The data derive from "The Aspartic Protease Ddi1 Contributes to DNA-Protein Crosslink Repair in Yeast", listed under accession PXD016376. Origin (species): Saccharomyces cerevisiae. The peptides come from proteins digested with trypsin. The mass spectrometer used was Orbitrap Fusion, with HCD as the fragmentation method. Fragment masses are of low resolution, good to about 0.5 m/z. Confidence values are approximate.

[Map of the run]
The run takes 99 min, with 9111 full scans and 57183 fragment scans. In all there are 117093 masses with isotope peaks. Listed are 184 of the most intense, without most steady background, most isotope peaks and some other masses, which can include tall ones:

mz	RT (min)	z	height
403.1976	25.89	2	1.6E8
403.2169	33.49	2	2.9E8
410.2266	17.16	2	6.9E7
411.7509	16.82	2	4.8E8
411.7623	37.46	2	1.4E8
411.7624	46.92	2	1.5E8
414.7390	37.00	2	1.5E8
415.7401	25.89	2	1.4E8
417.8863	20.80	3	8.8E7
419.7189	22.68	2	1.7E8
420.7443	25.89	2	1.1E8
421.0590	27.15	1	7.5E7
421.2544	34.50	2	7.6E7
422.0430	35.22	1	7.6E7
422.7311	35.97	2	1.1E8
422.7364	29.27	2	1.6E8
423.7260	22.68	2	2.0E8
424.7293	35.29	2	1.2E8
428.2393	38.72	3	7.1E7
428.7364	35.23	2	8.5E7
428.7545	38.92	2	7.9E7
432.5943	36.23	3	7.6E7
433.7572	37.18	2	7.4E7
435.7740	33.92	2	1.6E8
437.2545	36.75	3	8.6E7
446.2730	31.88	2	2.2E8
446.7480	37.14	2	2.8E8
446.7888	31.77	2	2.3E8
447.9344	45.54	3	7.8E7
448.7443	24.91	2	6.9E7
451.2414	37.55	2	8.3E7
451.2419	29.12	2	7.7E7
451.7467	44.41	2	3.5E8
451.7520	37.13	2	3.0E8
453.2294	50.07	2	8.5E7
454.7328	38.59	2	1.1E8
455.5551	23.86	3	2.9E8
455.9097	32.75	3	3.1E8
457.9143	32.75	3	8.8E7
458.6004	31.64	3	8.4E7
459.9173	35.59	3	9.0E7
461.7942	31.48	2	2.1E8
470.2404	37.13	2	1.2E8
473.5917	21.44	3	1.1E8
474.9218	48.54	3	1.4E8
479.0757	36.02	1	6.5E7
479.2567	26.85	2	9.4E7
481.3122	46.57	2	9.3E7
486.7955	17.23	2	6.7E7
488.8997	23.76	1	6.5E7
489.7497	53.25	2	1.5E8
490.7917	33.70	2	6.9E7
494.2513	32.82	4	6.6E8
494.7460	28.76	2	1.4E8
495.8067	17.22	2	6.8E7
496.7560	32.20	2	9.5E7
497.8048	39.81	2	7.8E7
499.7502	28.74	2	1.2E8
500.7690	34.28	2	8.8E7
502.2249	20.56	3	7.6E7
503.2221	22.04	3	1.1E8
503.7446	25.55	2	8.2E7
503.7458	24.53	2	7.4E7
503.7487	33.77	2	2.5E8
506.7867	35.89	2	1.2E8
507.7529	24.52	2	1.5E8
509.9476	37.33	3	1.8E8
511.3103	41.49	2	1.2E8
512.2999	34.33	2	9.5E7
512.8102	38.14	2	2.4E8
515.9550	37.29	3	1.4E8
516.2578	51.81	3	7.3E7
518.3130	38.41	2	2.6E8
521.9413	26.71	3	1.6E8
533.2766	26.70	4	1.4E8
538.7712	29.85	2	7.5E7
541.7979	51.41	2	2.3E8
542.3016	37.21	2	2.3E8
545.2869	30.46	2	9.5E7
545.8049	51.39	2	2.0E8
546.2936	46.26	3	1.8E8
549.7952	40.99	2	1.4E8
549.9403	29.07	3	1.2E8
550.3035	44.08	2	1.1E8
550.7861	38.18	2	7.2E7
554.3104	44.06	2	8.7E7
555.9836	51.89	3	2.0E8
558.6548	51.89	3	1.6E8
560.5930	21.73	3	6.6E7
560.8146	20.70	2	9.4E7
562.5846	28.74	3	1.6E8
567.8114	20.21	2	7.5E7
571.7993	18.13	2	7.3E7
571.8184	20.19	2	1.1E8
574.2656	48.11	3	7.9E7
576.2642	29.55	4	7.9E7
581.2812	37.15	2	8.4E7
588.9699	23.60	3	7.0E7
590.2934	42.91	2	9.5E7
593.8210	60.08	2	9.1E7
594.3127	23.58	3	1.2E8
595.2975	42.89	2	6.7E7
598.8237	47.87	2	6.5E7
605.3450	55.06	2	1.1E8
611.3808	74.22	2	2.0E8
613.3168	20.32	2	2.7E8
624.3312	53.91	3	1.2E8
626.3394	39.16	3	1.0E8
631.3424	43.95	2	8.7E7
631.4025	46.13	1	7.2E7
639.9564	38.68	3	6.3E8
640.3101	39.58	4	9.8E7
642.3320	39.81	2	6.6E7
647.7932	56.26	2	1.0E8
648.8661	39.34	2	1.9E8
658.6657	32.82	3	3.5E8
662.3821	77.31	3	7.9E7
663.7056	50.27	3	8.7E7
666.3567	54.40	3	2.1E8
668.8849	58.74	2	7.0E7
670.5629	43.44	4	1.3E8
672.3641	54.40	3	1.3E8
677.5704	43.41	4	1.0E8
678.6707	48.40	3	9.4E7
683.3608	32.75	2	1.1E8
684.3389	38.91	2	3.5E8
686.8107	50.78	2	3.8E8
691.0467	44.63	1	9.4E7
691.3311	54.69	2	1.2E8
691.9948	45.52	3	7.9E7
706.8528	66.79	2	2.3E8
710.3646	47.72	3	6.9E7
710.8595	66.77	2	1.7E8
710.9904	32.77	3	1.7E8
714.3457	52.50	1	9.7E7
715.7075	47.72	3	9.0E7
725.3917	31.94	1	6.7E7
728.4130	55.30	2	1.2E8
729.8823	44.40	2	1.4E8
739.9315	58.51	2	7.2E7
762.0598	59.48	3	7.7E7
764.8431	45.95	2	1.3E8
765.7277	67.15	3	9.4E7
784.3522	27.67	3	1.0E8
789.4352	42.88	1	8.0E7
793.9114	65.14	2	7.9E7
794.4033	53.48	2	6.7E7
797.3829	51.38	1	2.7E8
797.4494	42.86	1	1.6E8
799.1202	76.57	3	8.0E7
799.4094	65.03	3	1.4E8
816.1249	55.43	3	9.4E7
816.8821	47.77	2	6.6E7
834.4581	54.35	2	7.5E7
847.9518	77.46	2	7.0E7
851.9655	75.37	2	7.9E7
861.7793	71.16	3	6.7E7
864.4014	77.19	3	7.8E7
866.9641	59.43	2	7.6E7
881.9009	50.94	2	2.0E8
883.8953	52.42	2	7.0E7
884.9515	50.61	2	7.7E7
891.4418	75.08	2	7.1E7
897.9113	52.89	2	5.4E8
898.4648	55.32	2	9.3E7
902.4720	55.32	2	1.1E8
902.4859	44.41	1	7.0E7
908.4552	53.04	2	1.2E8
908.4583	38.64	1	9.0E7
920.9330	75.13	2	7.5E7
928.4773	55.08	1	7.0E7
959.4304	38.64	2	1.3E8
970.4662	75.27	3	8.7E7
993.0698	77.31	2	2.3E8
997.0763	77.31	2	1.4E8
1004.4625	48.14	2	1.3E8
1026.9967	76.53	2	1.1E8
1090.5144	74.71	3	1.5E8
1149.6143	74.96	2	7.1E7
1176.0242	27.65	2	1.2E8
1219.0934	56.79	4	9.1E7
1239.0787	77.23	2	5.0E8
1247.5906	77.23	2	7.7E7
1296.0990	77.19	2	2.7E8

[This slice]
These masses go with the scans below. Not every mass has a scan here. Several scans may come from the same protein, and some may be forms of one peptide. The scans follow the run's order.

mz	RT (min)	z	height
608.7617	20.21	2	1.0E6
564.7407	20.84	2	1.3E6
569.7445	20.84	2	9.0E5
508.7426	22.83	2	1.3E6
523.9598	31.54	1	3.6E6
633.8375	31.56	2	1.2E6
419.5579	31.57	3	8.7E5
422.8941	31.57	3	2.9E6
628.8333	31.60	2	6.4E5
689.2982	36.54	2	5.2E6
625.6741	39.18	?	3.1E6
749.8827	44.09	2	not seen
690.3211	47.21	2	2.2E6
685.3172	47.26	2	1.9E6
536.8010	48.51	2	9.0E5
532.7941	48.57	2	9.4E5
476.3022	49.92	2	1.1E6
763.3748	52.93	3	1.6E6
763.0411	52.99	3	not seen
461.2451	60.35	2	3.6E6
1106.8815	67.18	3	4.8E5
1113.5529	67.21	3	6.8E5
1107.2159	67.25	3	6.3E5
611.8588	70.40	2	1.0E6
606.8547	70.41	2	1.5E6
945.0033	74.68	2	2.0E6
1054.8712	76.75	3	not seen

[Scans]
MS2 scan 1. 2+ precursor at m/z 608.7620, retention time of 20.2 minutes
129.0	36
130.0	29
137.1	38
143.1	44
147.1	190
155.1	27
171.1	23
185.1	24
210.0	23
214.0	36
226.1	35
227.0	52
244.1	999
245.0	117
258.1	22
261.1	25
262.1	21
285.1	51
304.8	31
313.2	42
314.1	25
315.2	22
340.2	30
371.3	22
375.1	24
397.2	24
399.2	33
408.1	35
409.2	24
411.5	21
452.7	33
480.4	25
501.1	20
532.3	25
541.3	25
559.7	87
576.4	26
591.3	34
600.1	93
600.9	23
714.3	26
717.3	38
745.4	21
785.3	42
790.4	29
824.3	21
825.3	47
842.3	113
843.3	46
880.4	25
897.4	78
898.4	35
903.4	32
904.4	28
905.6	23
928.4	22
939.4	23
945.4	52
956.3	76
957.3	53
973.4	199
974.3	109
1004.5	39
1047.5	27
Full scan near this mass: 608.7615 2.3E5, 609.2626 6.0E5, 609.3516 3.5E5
Labelled peaks: y1 +Q at 147.1, y2 +P at 244.1, y3 +M at 375.1, b2 +FH at 285.1, b3 +N at 399.2, b7 at 785.3, b8 +G at 842.3, b9 +M at 973.4, y1-H2O at 129.0, y2-H2O at 226.1, y2-NH3 at 227.0, b8-H2O at 824.3, b8-NH3 at 825.3, b9-NH3 at 956.3, b8 isotope at 843.3, b9-NH3 isotope at 957.3, b9 isotope at 974.3
What it could be:
* FHNSNNAGMPQ (confident, 99%)

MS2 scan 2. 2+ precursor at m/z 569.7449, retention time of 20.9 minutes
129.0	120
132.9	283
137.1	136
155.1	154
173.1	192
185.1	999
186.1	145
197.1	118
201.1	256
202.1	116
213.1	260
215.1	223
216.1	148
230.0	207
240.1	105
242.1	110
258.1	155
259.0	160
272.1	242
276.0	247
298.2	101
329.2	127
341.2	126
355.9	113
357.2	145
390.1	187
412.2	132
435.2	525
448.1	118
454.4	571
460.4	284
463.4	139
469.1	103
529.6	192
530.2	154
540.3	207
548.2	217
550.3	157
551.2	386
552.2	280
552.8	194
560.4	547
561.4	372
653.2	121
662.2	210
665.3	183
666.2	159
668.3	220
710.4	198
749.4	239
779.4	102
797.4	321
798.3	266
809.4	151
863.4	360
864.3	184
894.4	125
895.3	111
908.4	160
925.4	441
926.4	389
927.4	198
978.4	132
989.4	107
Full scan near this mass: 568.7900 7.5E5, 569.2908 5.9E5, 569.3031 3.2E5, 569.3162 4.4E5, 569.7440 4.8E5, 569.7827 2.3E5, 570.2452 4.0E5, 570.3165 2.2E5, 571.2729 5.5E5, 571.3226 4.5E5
Labelled peaks: y1 +R[Label:13C(6)15N(4)] at 185.1, y2 +S at 272.1, y3 +Y at 435.2, y4 +L at 548.2, y5 +N at 662.2, y6 +S at 749.4, y7 +N at 863.4, y8 +D at 978.4, b2 +C[Carbamidomethyl]D at 276.0, b3 +N at 390.1, y4-H2O at 530.2, a1 at 132.9, precursor-H2O^2 at 560.4, y7 isotope at 864.3
What it could be:
* C[Carbamidomethyl]DNSNLYSR[Label:13C(6)15N(4)] (confident, 99%)

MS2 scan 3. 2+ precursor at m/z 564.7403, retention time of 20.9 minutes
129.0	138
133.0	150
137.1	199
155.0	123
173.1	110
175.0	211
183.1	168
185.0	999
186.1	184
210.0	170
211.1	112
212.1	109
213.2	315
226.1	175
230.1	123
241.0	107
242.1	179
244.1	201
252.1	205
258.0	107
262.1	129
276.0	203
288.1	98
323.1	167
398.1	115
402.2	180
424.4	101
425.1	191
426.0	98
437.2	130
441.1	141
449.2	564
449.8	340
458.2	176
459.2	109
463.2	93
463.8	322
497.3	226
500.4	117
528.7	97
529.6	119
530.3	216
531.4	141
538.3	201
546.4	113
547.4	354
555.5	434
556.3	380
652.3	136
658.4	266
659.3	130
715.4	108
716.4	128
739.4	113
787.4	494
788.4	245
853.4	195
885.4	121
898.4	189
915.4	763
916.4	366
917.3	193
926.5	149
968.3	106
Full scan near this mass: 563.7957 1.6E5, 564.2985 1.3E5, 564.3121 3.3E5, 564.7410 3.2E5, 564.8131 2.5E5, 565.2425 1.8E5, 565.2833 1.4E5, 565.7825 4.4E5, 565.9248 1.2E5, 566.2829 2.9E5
Against scan 2, the neutral mass is about 10.01 Da lighter. The peaks in common include that scan's b2. Moved by the same mass: that scan's y1 to 175.0, y2 to 262.1, y3 to 425.1, y4 to 538.3, y5 to 652.3.
Labelled peaks: y1 +R at 175.0, y2 +S at 262.1, y3 +Y at 425.1, y4 +L at 538.3, y5 +N at 652.3, y6 +S at 739.4, y7 +N at 853.4, y8 +D at 968.3, b2 +C[Carbamidomethyl]D at 276.0, y2-H2O at 244.1, b2-H2O at 258.0, a1 at 133.0, precursor-H2O^2 at 555.5
What it could be:
* C[Carbamidomethyl]DNSNLYSR (confident, 99%)

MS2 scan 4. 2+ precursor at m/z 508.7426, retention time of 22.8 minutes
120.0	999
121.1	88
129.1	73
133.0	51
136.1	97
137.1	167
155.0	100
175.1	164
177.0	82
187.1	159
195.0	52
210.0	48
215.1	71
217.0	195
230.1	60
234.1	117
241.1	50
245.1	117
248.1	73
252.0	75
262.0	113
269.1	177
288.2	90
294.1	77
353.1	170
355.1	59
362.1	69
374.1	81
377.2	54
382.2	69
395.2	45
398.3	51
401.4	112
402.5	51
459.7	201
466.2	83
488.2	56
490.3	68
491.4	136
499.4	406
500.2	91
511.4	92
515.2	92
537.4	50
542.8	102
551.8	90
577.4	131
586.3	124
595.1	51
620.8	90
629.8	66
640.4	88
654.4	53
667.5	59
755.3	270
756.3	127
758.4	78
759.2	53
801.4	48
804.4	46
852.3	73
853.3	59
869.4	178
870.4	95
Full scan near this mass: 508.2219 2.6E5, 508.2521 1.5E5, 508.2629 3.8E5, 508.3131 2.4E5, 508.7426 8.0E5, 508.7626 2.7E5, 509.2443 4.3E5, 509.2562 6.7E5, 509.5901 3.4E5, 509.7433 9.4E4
Labelled peaks: y1 +K[Label:13C(6)15N(2)] at 155.0, y2 +N at 269.1, y3 +I at 382.2, y4 +E at 511.4, y5 +E at 640.4, y6 +D at 755.3, y7 +N at 869.4, b2 +FN at 262.0, b3 +D at 377.2, y1-H2O at 137.1, y2-NH3 at 252.0, y7-NH3 at 852.3, b2-NH3 at 245.1, b4-H2O at 488.2, a2 at 234.1, precursor-H2O^2 at 499.4, y6 isotope at 756.3, y7 isotope at 870.4
What it could be:
* FNDEEINK[Label:13C(6)15N(2)] (confident, 99%)

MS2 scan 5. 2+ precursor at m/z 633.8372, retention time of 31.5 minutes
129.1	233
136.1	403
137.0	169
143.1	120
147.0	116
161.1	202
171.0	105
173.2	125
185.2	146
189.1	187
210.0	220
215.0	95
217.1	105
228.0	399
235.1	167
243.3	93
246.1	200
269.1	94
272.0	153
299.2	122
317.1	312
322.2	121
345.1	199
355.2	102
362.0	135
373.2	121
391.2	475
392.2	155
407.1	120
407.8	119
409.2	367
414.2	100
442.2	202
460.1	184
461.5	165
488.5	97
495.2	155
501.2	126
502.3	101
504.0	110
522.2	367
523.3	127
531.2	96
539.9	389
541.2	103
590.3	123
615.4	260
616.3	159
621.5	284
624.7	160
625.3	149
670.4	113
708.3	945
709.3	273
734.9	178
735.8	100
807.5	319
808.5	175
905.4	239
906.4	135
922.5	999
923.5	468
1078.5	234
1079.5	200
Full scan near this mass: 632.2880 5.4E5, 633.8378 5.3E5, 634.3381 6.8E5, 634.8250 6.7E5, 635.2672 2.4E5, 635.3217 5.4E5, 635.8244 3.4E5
Labelled peaks: y1 +R[Label:13C(6)15N(4)] at 185.2, y2 +H at 322.2, y3 +S at 409.2, y4 +I at 522.2, y5 +V at 621.5, y6 +S at 708.3, y7 +V at 807.5, y8 +D at 922.5, y10 +GV at 1078.5, y10^2 at 539.9, y11^2 +T at 590.3, b2 +ST at 189.1, b3 +G at 246.1, b4 +V at 345.1, b5 +D at 460.1, y3-H2O at 391.2, y8-NH3 at 905.4, b2-H2O at 171.0, b3-H2O at 228.0, b5-H2O at 442.2, b6-H2O at 541.2, a2 at 161.1, a4 at 317.1, precursor-H2O^2 at 624.7, y4 isotope at 523.3, y6 isotope at 709.3, y7 isotope at 808.5, y8-NH3 isotope at 906.4, y8 isotope at 923.5, y10 isotope at 1079.5
What it could be:
* STGVDVSVISHR[Label:13C(6)15N(4)] (confident, 99%)

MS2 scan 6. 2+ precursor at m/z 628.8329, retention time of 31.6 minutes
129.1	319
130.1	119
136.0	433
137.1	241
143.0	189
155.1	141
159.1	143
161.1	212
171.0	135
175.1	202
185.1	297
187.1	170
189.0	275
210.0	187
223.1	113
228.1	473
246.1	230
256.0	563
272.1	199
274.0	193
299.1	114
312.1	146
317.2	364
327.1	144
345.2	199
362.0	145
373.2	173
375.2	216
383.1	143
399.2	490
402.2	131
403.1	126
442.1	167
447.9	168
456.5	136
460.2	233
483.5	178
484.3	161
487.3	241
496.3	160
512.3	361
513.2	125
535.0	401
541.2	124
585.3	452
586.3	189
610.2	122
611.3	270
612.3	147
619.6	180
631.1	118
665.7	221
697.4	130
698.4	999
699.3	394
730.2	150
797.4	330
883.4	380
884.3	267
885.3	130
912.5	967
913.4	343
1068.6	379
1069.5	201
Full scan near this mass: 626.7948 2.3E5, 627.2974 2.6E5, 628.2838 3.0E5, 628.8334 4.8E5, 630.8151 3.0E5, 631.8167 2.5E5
Against scan 5, the neutral mass is about 10.01 Da lighter. Shared peaks include that scan's b2, b3, b4 and b5. Moved by the same mass: scan 5's y1 to 175.1, y2 to 312.1, y3 to 399.2, y4 to 512.3, y5 to 611.3.
Labelled peaks: y1 +R at 175.1, y2 +H at 312.1, y3 +S at 399.2, y4 +I at 512.3, y5 +V at 611.3, y6 +S at 698.4, y7 +V at 797.4, y8 +D at 912.5, y10 +GV at 1068.6, y10^2 at 535.0, y11^2 +T at 585.3, b2 +ST at 189.0, b3 +G at 246.1, b4 +V at 345.2, b5 +D at 460.2, b2-H2O at 171.0, b3-H2O at 228.1, b4-H2O at 327.1, b5-H2O at 442.1, b6-H2O at 541.2, a2 at 161.1, a4 at 317.2, y4 isotope at 513.2, y6 isotope at 699.3, y8 isotope at 913.4, y10 isotope at 1069.5
What it could be:
* STGVDVSVISHR (confident, 99%)

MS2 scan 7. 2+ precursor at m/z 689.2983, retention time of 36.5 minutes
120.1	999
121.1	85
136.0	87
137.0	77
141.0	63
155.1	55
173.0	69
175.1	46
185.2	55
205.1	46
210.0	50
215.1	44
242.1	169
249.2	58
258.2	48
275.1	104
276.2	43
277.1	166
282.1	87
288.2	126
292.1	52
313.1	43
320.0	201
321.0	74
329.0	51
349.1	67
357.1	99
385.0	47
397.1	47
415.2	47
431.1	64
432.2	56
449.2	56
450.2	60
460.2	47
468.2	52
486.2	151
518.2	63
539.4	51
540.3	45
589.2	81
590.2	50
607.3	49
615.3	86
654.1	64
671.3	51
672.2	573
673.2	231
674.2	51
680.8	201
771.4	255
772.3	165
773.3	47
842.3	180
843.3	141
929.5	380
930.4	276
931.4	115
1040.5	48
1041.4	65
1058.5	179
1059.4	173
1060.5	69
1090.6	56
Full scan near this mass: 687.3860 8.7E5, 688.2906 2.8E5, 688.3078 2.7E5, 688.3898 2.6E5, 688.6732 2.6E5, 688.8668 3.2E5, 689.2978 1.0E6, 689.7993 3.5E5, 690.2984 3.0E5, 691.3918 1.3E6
Labelled peaks: y2 +SK[Label:13C(6)15N(2)] at 242.1, y3 +D at 357.1, y4 +E at 486.2, y5 +E at 615.3, y6 +G at 672.2, y7 +V at 771.4, y8 +A at 842.3, y9 +S at 929.5, y10 +E at 1058.5, b2 +DG at 173.0, b3 +F at 320.0, b4 +E at 449.2, b6 +SA at 607.3, y4-H2O at 468.2, y10-H2O at 1040.5, y10-NH3 at 1041.4, b4-H2O at 431.1, b5-H2O at 518.2, b6-H2O at 589.2, a3 at 292.1, immonium F at 120.1, y6 isotope at 673.2, y7 isotope at 772.3, y9 isotope at 930.4
What it could be:
* DGFESAVGEEDSK[Label:13C(6)15N(2)] (confident, 99%)

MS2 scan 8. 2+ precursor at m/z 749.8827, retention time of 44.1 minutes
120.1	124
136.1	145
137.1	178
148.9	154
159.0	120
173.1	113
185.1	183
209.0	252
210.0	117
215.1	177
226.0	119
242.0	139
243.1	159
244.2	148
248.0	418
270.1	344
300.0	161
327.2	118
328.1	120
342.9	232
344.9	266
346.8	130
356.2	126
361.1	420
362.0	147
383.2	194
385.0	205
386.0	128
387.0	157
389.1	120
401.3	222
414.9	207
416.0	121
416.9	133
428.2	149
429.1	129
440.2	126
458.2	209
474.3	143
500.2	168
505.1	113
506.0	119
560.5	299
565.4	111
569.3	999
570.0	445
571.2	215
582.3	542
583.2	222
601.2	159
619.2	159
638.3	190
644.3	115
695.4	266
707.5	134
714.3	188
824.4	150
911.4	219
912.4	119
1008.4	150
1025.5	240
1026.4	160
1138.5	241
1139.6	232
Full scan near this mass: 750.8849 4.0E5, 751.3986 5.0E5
Labelled peaks: y1 +R[Label:13C(6)15N(4)] at 185.1, y5 at 582.3, y6 +L at 695.4, y7 +E at 824.4, y8 +S at 911.4, y9 +N at 1025.5, y10 +L at 1138.5, y10^2 at 570.0, b2 +SC[Carbamidomethyl] at 248.0, b3 +I at 361.1, b4 +L at 474.3, y9-NH3 at 1008.4, b3 isotope at 362.0, y5 isotope at 583.2, y8 isotope at 912.4, y9 isotope at 1026.4
What it could be:
* SC[Carbamidomethyl]ILNSELPVNSR[Label:13C(6)15N(4)] (confident, 99%)

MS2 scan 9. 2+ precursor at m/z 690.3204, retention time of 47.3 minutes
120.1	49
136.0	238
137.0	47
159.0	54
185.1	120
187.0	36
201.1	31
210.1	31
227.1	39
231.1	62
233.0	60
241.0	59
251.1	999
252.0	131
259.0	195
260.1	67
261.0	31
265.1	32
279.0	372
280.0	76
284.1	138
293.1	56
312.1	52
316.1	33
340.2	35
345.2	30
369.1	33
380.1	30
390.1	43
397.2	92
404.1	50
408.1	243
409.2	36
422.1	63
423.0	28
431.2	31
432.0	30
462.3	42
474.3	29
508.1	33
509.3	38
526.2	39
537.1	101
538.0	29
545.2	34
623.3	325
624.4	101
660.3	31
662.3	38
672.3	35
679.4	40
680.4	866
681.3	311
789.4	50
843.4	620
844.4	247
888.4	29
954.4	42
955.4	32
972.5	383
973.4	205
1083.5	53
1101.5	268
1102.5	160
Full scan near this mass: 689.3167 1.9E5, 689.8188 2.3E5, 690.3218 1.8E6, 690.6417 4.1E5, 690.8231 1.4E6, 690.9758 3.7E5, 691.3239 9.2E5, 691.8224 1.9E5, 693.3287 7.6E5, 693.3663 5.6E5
Labelled peaks: y1 +R[Label:13C(6)15N(4)] at 185.1, y2 +V at 284.1, y3 +I at 397.2, y4 +E at 526.2, y5 +P at 623.3, y5^2 at 312.1, y6 +G at 680.4, y7 +Y at 843.4, y8 +E at 972.5, y9 +E at 1101.5, b2 +DY at 279.0, b3 +E at 408.1, b4 +E at 537.1, y6-H2O at 662.3, y8-H2O at 954.4, y9-H2O at 1083.5, b3-H2O at 390.1, a2 at 251.1, a3 at 380.1, immonium Y at 136.0, b3 isotope at 409.2, b4 isotope at 538.0, y5 isotope at 624.4, y7 isotope at 844.4, y8 isotope at 973.4, y9 isotope at 1102.5
What it could be:
* DYEEYGPEIVR[Label:13C(6)15N(4)] (confident, 99%)

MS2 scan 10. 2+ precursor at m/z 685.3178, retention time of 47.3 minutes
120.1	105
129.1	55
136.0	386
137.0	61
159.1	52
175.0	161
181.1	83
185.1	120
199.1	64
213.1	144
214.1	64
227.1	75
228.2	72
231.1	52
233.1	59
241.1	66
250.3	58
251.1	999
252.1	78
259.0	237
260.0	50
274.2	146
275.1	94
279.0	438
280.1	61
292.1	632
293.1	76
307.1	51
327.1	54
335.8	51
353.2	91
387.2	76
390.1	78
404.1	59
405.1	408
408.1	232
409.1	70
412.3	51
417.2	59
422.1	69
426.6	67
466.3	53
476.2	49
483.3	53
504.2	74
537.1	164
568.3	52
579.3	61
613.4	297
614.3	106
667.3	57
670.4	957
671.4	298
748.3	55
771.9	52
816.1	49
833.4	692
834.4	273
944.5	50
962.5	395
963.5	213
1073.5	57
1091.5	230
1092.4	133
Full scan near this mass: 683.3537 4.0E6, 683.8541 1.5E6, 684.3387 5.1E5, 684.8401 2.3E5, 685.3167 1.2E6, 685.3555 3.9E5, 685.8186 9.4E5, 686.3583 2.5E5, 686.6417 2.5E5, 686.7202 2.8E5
Relative to scan 9, the neutral mass is about 10.01 Da lighter. Recurring here: that scan's b2, b3 and b4. Shifted by that mass: that scan's y1 to 175.0, y2 to 274.2, y3 to 387.2, y5 to 613.4, y6 to 670.4.
Labelled peaks: y1 +R at 175.0, y2 +V at 274.2, y3 +I at 387.2, y5 +PE at 613.4, y6 +G at 670.4, y6^2 at 335.8, y7 +Y at 833.4, y7^2 at 417.2, y8 +E at 962.5, y9 +E at 1091.5, b2 +DY at 279.0, b3 +E at 408.1, b4 +E at 537.1, y8-H2O at 944.5, y9-H2O at 1073.5, b3-H2O at 390.1, a2 at 251.1, immonium Y at 136.0, b3 isotope at 409.1, y5 isotope at 614.3, y6 isotope at 671.4, y7 isotope at 834.4, y8 isotope at 963.5, y9 isotope at 1092.4
What it could be:
* DYEEYGPEIVR (confident, 99%)

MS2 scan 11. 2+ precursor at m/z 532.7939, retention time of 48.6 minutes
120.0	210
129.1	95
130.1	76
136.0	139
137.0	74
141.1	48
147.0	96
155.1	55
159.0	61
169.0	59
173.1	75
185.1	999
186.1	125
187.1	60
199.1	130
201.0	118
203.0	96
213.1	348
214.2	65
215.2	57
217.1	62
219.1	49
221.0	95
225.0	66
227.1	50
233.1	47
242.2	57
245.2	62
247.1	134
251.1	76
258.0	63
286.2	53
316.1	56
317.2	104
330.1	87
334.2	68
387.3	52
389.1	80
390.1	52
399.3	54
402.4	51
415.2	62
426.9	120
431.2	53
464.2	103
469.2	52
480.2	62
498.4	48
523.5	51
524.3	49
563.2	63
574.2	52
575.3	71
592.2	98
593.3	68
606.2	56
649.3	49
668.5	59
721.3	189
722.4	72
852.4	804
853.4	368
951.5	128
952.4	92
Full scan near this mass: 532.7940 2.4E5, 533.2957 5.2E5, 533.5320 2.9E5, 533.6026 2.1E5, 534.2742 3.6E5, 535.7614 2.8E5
Labelled peaks: y1 +K at 147.0, y3 +GI at 317.2, y4 +F at 464.2, y5 +Q at 592.2, y6 +E at 721.3, y7 +M at 852.4, y7^2 at 426.9, y8 +V at 951.5, b2 +LV at 213.1, y1-H2O at 129.1, y2-H2O at 242.2, y5-H2O at 574.2, y5-NH3 at 575.3, a2 at 185.1, a3 at 316.1, immonium F at 120.0, y6 isotope at 722.4, y7 isotope at 853.4, y8 isotope at 952.4
What it could be:
* LVMEQFGIK (confident, 99%)

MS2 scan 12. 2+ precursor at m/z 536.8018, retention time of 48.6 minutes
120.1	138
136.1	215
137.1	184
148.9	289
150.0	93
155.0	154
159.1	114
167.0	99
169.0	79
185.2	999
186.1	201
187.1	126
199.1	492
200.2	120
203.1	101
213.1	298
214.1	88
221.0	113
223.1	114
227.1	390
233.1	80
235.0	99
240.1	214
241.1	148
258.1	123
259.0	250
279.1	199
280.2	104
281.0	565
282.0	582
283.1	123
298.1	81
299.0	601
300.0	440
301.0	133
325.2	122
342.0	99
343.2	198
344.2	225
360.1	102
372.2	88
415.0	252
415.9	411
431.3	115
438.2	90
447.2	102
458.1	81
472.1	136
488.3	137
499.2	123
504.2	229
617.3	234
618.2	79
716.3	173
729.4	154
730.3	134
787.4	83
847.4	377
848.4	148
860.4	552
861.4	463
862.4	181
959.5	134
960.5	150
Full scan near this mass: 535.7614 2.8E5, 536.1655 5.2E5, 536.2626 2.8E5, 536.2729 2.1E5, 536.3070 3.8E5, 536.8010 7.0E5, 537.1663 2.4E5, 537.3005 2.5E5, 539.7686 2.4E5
Compared with scan 11, the neutral mass is about 8.02 Da heavier. Shared peaks include scan 11's b2. Shifted by that mass: that scan's y1 to 155.0, y3 to 325.2, y4 to 472.1, y6 to 729.4, y7 to 860.4.
Labelled peaks: y1 +K[Label:13C(6)15N(2)] at 155.0, y3 +GI at 325.2, y4 +F at 472.1, y6 +EQ at 729.4, y7 +M at 860.4, y8 +V at 959.5, b2 +LV at 213.1, b3 +M at 344.2, b7-H2O at 787.4, a2 at 185.2, immonium F at 120.1
What it could be:
* LVMEQFGIK[Label:13C(6)15N(2)] (confident, 99%)

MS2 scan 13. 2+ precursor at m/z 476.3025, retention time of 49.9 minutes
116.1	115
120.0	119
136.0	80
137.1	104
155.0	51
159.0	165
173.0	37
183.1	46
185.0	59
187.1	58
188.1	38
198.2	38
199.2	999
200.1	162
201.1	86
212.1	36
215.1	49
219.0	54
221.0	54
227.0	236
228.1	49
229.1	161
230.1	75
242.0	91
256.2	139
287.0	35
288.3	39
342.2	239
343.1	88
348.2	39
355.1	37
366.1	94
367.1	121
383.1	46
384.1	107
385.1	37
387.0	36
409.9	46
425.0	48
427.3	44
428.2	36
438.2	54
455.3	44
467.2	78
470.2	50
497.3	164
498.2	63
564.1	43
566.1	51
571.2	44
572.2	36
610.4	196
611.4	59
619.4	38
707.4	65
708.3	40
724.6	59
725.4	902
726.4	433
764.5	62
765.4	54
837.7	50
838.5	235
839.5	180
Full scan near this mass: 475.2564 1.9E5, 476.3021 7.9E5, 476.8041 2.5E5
Labelled peaks: y1 +K[Label:13C(6)15N(2)] at 155.0, y2 +T at 256.2, y3 +Q at 384.1, y4 +L at 497.3, y5 +L at 610.4, y6 +D at 725.4, y7 +L at 838.5, b2 +LL at 227.0, b3 +D at 342.2, b4 +L at 455.3, y1-H2O at 137.1, y3-H2O at 366.1, y3-NH3 at 367.1, y6-H2O at 707.4, a2 at 199.2, a4 at 427.3, y3 isotope at 385.1, y4 isotope at 498.2, y5 isotope at 611.4, y6 isotope at 726.4
What it could be:
* LLDLLQTK[Label:13C(6)15N(2)] (confident, 99%)

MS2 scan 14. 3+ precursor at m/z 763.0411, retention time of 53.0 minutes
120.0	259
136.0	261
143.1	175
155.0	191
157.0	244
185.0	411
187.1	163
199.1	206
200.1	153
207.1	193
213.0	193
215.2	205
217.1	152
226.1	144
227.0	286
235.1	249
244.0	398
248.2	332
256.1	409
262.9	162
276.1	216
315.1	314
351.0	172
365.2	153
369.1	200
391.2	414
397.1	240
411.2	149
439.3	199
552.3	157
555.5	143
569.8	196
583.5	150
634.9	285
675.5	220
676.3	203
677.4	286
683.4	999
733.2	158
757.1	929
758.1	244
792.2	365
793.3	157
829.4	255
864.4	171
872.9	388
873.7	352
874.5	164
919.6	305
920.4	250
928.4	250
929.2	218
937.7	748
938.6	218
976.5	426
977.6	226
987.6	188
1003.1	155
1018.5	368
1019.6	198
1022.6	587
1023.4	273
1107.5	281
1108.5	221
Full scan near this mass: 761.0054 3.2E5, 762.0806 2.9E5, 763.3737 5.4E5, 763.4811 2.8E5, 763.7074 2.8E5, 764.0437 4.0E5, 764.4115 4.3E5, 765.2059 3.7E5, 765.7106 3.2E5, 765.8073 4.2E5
Labelled peaks: y2 +TK at 248.2, y9 at 1018.5, y11^2 +HI at 634.9, y12^2 +P at 683.4, y14^2 +YE at 829.4, y15^2 +S at 872.9, y16^2 +E at 937.7, y18^2 +AV at 1022.6, b2 +QD at 244.0, b3 +A at 315.1, b2-NH3 at 227.0, b10-H2O^2 at 569.8, b2-H2O or y4^2 at 226.1, b4-NH3 or b7^2 at 397.1, y8 or b16^2 at 919.6, precursor-H2O^3 at 757.1, immonium Y at 136.0, y9 isotope at 1019.6
What it could be:
* QDAVESYEPHIVVELQSDTK (fairly confident, 95%)

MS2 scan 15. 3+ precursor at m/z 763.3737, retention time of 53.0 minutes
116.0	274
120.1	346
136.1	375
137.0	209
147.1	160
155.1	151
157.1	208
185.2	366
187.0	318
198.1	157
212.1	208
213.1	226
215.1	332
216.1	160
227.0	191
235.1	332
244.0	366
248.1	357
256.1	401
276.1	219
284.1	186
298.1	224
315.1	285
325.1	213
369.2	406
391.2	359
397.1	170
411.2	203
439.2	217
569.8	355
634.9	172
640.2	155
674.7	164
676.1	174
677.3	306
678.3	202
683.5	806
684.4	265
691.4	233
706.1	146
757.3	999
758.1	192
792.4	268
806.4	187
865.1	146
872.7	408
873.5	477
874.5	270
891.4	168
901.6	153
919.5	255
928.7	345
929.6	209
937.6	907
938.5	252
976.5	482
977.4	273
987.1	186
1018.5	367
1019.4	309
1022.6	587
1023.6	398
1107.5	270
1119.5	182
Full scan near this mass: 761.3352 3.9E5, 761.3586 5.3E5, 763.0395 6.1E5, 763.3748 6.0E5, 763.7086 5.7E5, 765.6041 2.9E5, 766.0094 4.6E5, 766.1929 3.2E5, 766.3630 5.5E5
Labelled peaks: y1 +K at 147.1, y2 +T at 248.1, y6 at 691.4, y8 +VE at 919.5, y9 +V at 1018.5, y11^2 +HI at 634.9, y12^2 +P at 683.5, y15^2 +SYE at 872.7, y16^2 +E at 937.6, y17^2 +V at 987.1, y18^2 +A at 1022.6, b2 +QD at 244.0, b3 +A at 315.1, b2-NH3 at 227.0, b3-NH3 at 298.1, b10-H2O^2 at 569.8, b4-NH3 or b7^2 at 397.1, precursor-H2O^3 at 757.3, immonium Y at 136.1
What it could be:
* QDAVESYEPHIVVELQSDTK at M+1 (confident, 98%)

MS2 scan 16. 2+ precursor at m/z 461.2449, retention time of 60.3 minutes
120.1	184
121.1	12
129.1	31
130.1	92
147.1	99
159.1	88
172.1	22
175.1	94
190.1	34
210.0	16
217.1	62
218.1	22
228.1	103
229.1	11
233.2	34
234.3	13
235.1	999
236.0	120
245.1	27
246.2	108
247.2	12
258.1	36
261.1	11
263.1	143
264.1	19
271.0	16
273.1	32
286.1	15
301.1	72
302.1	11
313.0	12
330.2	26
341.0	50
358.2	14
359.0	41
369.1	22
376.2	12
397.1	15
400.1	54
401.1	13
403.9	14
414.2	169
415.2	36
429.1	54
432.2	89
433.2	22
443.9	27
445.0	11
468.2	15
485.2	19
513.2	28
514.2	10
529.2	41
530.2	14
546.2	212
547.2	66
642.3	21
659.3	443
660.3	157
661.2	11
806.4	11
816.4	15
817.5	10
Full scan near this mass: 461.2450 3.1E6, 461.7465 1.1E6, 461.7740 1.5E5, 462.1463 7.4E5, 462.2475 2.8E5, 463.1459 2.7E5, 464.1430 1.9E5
Labelled peaks: y1 +K at 147.1, y2 +V at 246.2, y3 +W at 432.2, y4 +N at 546.2, y5 +L at 659.3, y5^2 at 330.2, b2 +DF at 263.1, y1-H2O at 129.1, y1-NH3 at 130.1, y2-H2O at 228.1, y3-H2O at 414.2, y4-NH3 at 529.2, y5-NH3 at 642.3, b2-H2O at 245.1, a2 at 235.1, immonium F at 120.1, immonium W at 159.1, y3 isotope at 433.2, y4-NH3 isotope at 530.2, y4 isotope at 547.2, y5 isotope at 660.3
What it could be:
* DFLNWVK (confident, 99%)

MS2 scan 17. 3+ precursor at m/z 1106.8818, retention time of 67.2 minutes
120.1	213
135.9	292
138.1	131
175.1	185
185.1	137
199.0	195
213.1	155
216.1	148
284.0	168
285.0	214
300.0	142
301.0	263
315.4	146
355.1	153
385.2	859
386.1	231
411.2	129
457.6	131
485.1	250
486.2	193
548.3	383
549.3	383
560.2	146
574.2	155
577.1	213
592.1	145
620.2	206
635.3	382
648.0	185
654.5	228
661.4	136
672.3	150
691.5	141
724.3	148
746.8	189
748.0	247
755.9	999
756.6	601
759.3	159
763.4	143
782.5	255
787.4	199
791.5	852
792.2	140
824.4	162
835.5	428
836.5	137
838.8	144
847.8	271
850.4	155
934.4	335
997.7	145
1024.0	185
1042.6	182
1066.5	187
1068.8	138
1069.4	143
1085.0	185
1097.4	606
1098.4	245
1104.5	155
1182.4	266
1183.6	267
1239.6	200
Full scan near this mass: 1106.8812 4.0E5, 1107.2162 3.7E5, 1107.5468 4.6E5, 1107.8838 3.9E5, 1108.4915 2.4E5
Labelled peaks: y1 +R at 175.1, y3 +PI at 385.2, y4 +Y at 548.3, y5 +S at 635.3, y7 +SL at 835.5, y11 at 1239.6, y14^2 +ASQ at 763.4, b6 at 672.3, b7 +D at 787.4, b8 +F at 934.4, b9 +Y at 1097.4, b12^2 +IGN at 691.5, b13^2 +E at 755.9, b14^2 +A at 791.5, b15^2 +L at 847.8, a7 at 759.3, a9 or b20^2 at 1069.4, y10 or a10 at 1182.4, immonium F at 120.1, immonium Y at 135.9, y3 isotope at 386.1, y7 isotope at 836.5, b9 isotope at 1098.4
What it could be:
* RGTEDLDFYIGNEALVASQGPSYSLSYPIR (confident, 99%)

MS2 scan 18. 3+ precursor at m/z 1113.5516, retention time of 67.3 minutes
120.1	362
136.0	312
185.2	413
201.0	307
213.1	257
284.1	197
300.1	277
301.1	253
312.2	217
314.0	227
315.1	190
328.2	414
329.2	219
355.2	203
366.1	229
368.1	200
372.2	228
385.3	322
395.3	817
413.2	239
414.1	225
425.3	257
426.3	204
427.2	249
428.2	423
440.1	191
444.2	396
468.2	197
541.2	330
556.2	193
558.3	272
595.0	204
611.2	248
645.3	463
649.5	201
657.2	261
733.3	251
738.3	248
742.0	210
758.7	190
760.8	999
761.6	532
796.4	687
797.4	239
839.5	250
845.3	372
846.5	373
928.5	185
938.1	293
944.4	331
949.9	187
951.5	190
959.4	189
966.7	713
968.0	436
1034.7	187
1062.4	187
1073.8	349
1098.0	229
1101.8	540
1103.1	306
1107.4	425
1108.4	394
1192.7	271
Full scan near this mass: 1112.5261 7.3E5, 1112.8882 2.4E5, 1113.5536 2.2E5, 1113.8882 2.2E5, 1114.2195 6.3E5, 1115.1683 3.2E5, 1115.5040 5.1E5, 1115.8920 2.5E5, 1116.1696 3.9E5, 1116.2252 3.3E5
Labelled peaks: y1 +R[Label:13C(6)15N(4)] at 185.2, y3 +PI at 395.3, y4 +Y at 558.3, y5 +S at 645.3, y6 +L at 758.7, y7 +S at 845.3, y10 +PSY at 1192.7, b8 at 944.4, b9 +Y at 1107.4, b13^2 at 760.8, b14^2 +A at 796.4, b17^2 +LVA at 938.1, b20^2 +SQG at 1073.8, immonium F at 120.1, immonium Y at 136.0
What it could be:
* R[Label:13C(6)15N(4)]GTEDLDFYIGNEALVASQGPSYSLSYPIR[Label:13C(6)15N(4)] (fairly confident, 90%)

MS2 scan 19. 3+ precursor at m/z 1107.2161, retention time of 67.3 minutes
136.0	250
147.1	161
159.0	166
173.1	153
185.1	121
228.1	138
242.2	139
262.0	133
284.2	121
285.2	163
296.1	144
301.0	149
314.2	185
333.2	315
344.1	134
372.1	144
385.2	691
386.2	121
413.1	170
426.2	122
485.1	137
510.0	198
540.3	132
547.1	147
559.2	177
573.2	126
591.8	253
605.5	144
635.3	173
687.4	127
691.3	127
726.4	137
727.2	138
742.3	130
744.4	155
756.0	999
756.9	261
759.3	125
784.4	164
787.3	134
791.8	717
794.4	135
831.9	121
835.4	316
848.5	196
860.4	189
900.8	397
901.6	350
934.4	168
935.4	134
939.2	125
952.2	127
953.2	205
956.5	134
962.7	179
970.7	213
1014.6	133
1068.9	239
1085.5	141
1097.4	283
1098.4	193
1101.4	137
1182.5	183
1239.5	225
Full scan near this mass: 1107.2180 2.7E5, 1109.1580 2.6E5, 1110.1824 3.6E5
Labelled peaks: y3 +PIR at 385.2, y5 +SY at 635.3, y7 +SL at 835.4, y9 +SY at 1085.5, y10 +P at 1182.5, y10^2 at 591.8, b5 at 559.2, b7 +LD at 787.3, b8 +F at 934.4, b9 +Y at 1097.4, b12^2 +IGN at 691.3, b13^2 +E at 756.0, b14^2 +A at 791.8, b20^2 at 1068.9, b4-H2O at 426.2, a7 at 759.3, y11 or a11 at 1239.5, immonium Y at 136.0, y3 isotope at 386.2, b9 isotope at 1098.4
What it could be:
* RGTEDLDFYIGNEALVASQGPSYSLSYPIR at M+1 (fairly confident, 90%)

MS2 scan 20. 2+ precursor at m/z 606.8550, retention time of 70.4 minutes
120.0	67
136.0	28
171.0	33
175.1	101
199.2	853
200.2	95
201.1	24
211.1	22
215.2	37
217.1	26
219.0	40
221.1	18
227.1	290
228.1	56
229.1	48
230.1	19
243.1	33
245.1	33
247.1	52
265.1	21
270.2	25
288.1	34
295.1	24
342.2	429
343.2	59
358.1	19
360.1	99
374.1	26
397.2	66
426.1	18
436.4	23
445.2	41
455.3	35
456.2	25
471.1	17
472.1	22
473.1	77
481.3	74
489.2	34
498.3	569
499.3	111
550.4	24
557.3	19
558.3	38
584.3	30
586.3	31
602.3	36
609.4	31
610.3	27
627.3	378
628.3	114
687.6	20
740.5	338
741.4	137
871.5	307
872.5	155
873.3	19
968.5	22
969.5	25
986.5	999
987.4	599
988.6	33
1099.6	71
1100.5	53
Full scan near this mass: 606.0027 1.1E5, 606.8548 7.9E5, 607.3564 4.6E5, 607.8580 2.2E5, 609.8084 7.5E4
Labelled peaks: y1 +R at 175.1, y2 +L at 288.1, y4 +PL at 498.3, y5 +E at 627.3, y6 +L at 740.5, y7 +M at 871.5, y8 +D at 986.5, y9 +L at 1099.6, y9^2 at 550.4, b2 +LL at 227.1, b3 +D at 342.2, b4 +M at 473.1, b5 +L at 586.3, y2-H2O at 270.2, y4-NH3 at 481.3, y5-H2O at 609.4, y8-H2O at 968.5, y8-NH3 at 969.5, b4-H2O at 455.3, a2 at 199.2, a4 at 445.2, a5 at 558.3, y4 isotope at 499.3, y5 isotope at 628.3, y6 isotope at 741.4, y7 isotope at 872.5, y8 isotope at 987.4, y9 isotope at 1100.5
What it could be:
* LLDMLEPLLR (confident, 99%)

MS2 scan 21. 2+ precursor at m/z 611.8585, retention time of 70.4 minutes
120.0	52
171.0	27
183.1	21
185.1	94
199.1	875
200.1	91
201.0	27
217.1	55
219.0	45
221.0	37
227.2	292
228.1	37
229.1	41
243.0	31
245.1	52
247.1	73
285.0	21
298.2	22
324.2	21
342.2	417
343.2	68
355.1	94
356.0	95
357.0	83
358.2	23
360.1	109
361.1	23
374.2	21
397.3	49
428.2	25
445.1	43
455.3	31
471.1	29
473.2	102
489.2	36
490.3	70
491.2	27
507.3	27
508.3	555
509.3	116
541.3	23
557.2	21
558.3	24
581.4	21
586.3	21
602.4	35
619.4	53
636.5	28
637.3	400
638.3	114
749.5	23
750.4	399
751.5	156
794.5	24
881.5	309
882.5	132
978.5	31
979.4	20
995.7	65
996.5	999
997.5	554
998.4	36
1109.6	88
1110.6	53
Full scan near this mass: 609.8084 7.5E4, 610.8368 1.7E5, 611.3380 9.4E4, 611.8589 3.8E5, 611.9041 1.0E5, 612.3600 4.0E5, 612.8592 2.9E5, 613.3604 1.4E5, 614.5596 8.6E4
Compared with scan 20, the neutral mass is about 10.01 Da heavier. Shared peaks include that scan's b2, b3, b4 and b5. Moved by the same mass: scan 20's y1 to 185.1, y2 to 298.2, y4 to 508.3, y5 to 637.3, y6 to 750.4.
Labelled peaks: y1 +R[Label:13C(6)15N(4)] at 185.1, y2 +L at 298.2, y4 +PL at 508.3, y5 +E at 637.3, y6 +L at 750.4, y7 +M at 881.5, y8 +D at 996.5, y9 +L at 1109.6, b2 +LL at 227.2, b3 +D at 342.2, b4 +M at 473.2, b5 +L at 586.3, y4-H2O at 490.3, y5-H2O at 619.4, y8-H2O at 978.5, b3-H2O at 324.2, b4-H2O at 455.3, b7-H2O at 794.5, a2 at 199.1, a4 at 445.1, a5 at 558.3, y4 isotope at 509.3, y5 isotope at 638.3, y6 isotope at 751.5, y7 isotope at 882.5, y8 isotope at 997.5, y9 isotope at 1110.6
What it could be:
* LLDMLEPLLR[Label:13C(6)15N(4)] (confident, 99%)

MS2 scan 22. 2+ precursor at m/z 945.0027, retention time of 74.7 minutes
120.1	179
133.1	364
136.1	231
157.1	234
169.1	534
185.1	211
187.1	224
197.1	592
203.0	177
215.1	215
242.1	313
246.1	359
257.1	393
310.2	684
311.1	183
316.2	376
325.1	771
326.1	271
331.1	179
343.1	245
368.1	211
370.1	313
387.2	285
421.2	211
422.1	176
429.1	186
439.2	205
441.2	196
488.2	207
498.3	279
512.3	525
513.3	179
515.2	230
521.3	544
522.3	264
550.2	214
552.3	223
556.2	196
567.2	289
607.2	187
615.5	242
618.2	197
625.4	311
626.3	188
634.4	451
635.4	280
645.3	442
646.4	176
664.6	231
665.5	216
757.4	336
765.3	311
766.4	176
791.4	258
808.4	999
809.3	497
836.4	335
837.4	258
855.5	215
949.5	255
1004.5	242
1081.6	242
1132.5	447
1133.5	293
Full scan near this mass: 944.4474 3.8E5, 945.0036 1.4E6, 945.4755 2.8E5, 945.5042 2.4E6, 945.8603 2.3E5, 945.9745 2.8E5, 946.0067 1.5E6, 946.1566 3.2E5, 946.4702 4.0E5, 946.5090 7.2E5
Labelled peaks: y1 +N at 133.1, y2 +I at 246.1, y7 at 757.4, y10 +PVQ at 1081.6, b2 +LQ at 242.1, b3 +Q at 370.1, b4 +Q at 498.3, b5 +F at 645.3, b6 +Y at 808.4, b8 +PV at 1004.5, b9 +Q at 1132.5, b6-NH3 at 791.4, immonium F at 120.1, immonium Y at 136.1, b5 isotope at 646.4, b6 isotope at 809.3, b9 isotope at 1133.5
What it could be:
* LQQQFYPVQPVLMAIN (confident, 99%)

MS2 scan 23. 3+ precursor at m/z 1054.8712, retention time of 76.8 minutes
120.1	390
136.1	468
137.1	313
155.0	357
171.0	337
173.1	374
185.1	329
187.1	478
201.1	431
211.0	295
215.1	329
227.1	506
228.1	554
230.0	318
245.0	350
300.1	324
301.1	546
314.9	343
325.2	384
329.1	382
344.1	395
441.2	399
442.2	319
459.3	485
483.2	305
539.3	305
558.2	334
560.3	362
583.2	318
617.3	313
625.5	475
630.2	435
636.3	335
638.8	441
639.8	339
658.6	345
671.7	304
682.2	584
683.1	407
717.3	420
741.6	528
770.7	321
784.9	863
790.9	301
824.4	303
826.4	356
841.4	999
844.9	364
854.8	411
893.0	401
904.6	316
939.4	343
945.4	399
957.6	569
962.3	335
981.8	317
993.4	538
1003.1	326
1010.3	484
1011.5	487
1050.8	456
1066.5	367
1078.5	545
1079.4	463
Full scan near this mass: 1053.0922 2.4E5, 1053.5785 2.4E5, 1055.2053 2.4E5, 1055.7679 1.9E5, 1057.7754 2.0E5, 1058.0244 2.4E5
Labelled peaks: y3 +PGK at 301.1, y5 +GT at 459.3, y6 +V at 558.2, b2 +TL at 215.1, b3 +N at 329.1, a2 at 187.1
What it could be:
* TLNISSDMSDSVLSTLLMDQPEIIVGTPGK at M+1 (fairly confident, 90%)

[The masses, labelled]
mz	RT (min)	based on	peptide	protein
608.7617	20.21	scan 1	FHNSNNAGMPQ	SRO9
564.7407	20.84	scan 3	C[Carbamidomethyl]DNSNLYSR	FAP7
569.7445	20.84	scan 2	C[Carbamidomethyl]DNSNLYSR[Label:13C(6)15N(4)]	FAP7
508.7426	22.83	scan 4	FNDEEINK[Label:13C(6)15N(2)]	DBP9
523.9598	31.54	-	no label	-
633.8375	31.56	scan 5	STGVDVSVISHR[Label:13C(6)15N(4)]	ARP3
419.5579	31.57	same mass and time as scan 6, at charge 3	STGVDVSVISHR	ARP3
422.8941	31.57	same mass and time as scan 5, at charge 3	STGVDVSVISHR[Label:13C(6)15N(4)]	ARP3
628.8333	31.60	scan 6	STGVDVSVISHR	ARP3
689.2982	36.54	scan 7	DGFESAVGEEDSK[Label:13C(6)15N(2)]	SRO9
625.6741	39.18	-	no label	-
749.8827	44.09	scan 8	SC[Carbamidomethyl]ILNSELPVNSR[Label:13C(6)15N(4)]	DBP9
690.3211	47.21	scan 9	DYEEYGPEIVR[Label:13C(6)15N(4)]	ARP3
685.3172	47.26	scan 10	DYEEYGPEIVR	ARP3
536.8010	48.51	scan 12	LVMEQFGIK[Label:13C(6)15N(2)]	DBP9
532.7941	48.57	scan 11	LVMEQFGIK	DBP9
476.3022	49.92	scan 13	LLDLLQTK[Label:13C(6)15N(2)]	DBP9
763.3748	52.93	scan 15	QDAVESYEPHIVVELQSDTK at M+1	FAP7
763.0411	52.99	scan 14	QDAVESYEPHIVVELQSDTK	FAP7
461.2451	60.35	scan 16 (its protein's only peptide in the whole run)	DFLNWVK	TY1B-NL2 (or a close relative) (rests on one peptide)
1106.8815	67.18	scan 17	RGTEDLDFYIGNEALVASQGPSYSLSYPIR	ARP3
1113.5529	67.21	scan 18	R[Label:13C(6)15N(4)]GTEDLDFYIGNEALVASQGPSYSLSYPIR[Label:13C(6)15N(4)]	ARP3
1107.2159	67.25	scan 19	RGTEDLDFYIGNEALVASQGPSYSLSYPIR at M+1	ARP3
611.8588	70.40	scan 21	LLDMLEPLLR[Label:13C(6)15N(4)]	FAP7
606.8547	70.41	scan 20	LLDMLEPLLR	FAP7
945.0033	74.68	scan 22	LQQQFYPVQPVLMAIN	SRO9
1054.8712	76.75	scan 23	TLNISSDMSDSVLSTLLMDQPEIIVGTPGK at M+1	DBP9

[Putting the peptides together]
- Scans 1, 7 and 22: 3 peptides of RNA-binding protein SRO9 (SRO9, P25567). These scans cover residues 144-156, 194-204 and 248-263 of its 434 residues.
- Scans 2, 3, 14, 15, 20 and 21: 3 peptides of Adenylate kinase isoenzyme 6 homolog FAP7 (FAP7, Q12055). These scans cover residues 66-75, 102-110 and 135-154 of its 197 residues.
- Scans 4, 8, 11, 12, 13 and 23: 5 peptides of ATP-dependent RNA helicase DBP9 (DBP9, Q06218). These scans cover residues 127-164, 235-242 and 291-312 of its 594 residues.
- Scans 5, 6, 9, 10, 17, 18 and 19: 3 peptides of Actin-related protein 3 (ARP3, P47117). These scans cover residues 88-117, 392-403 and 431-441 of its 449 residues.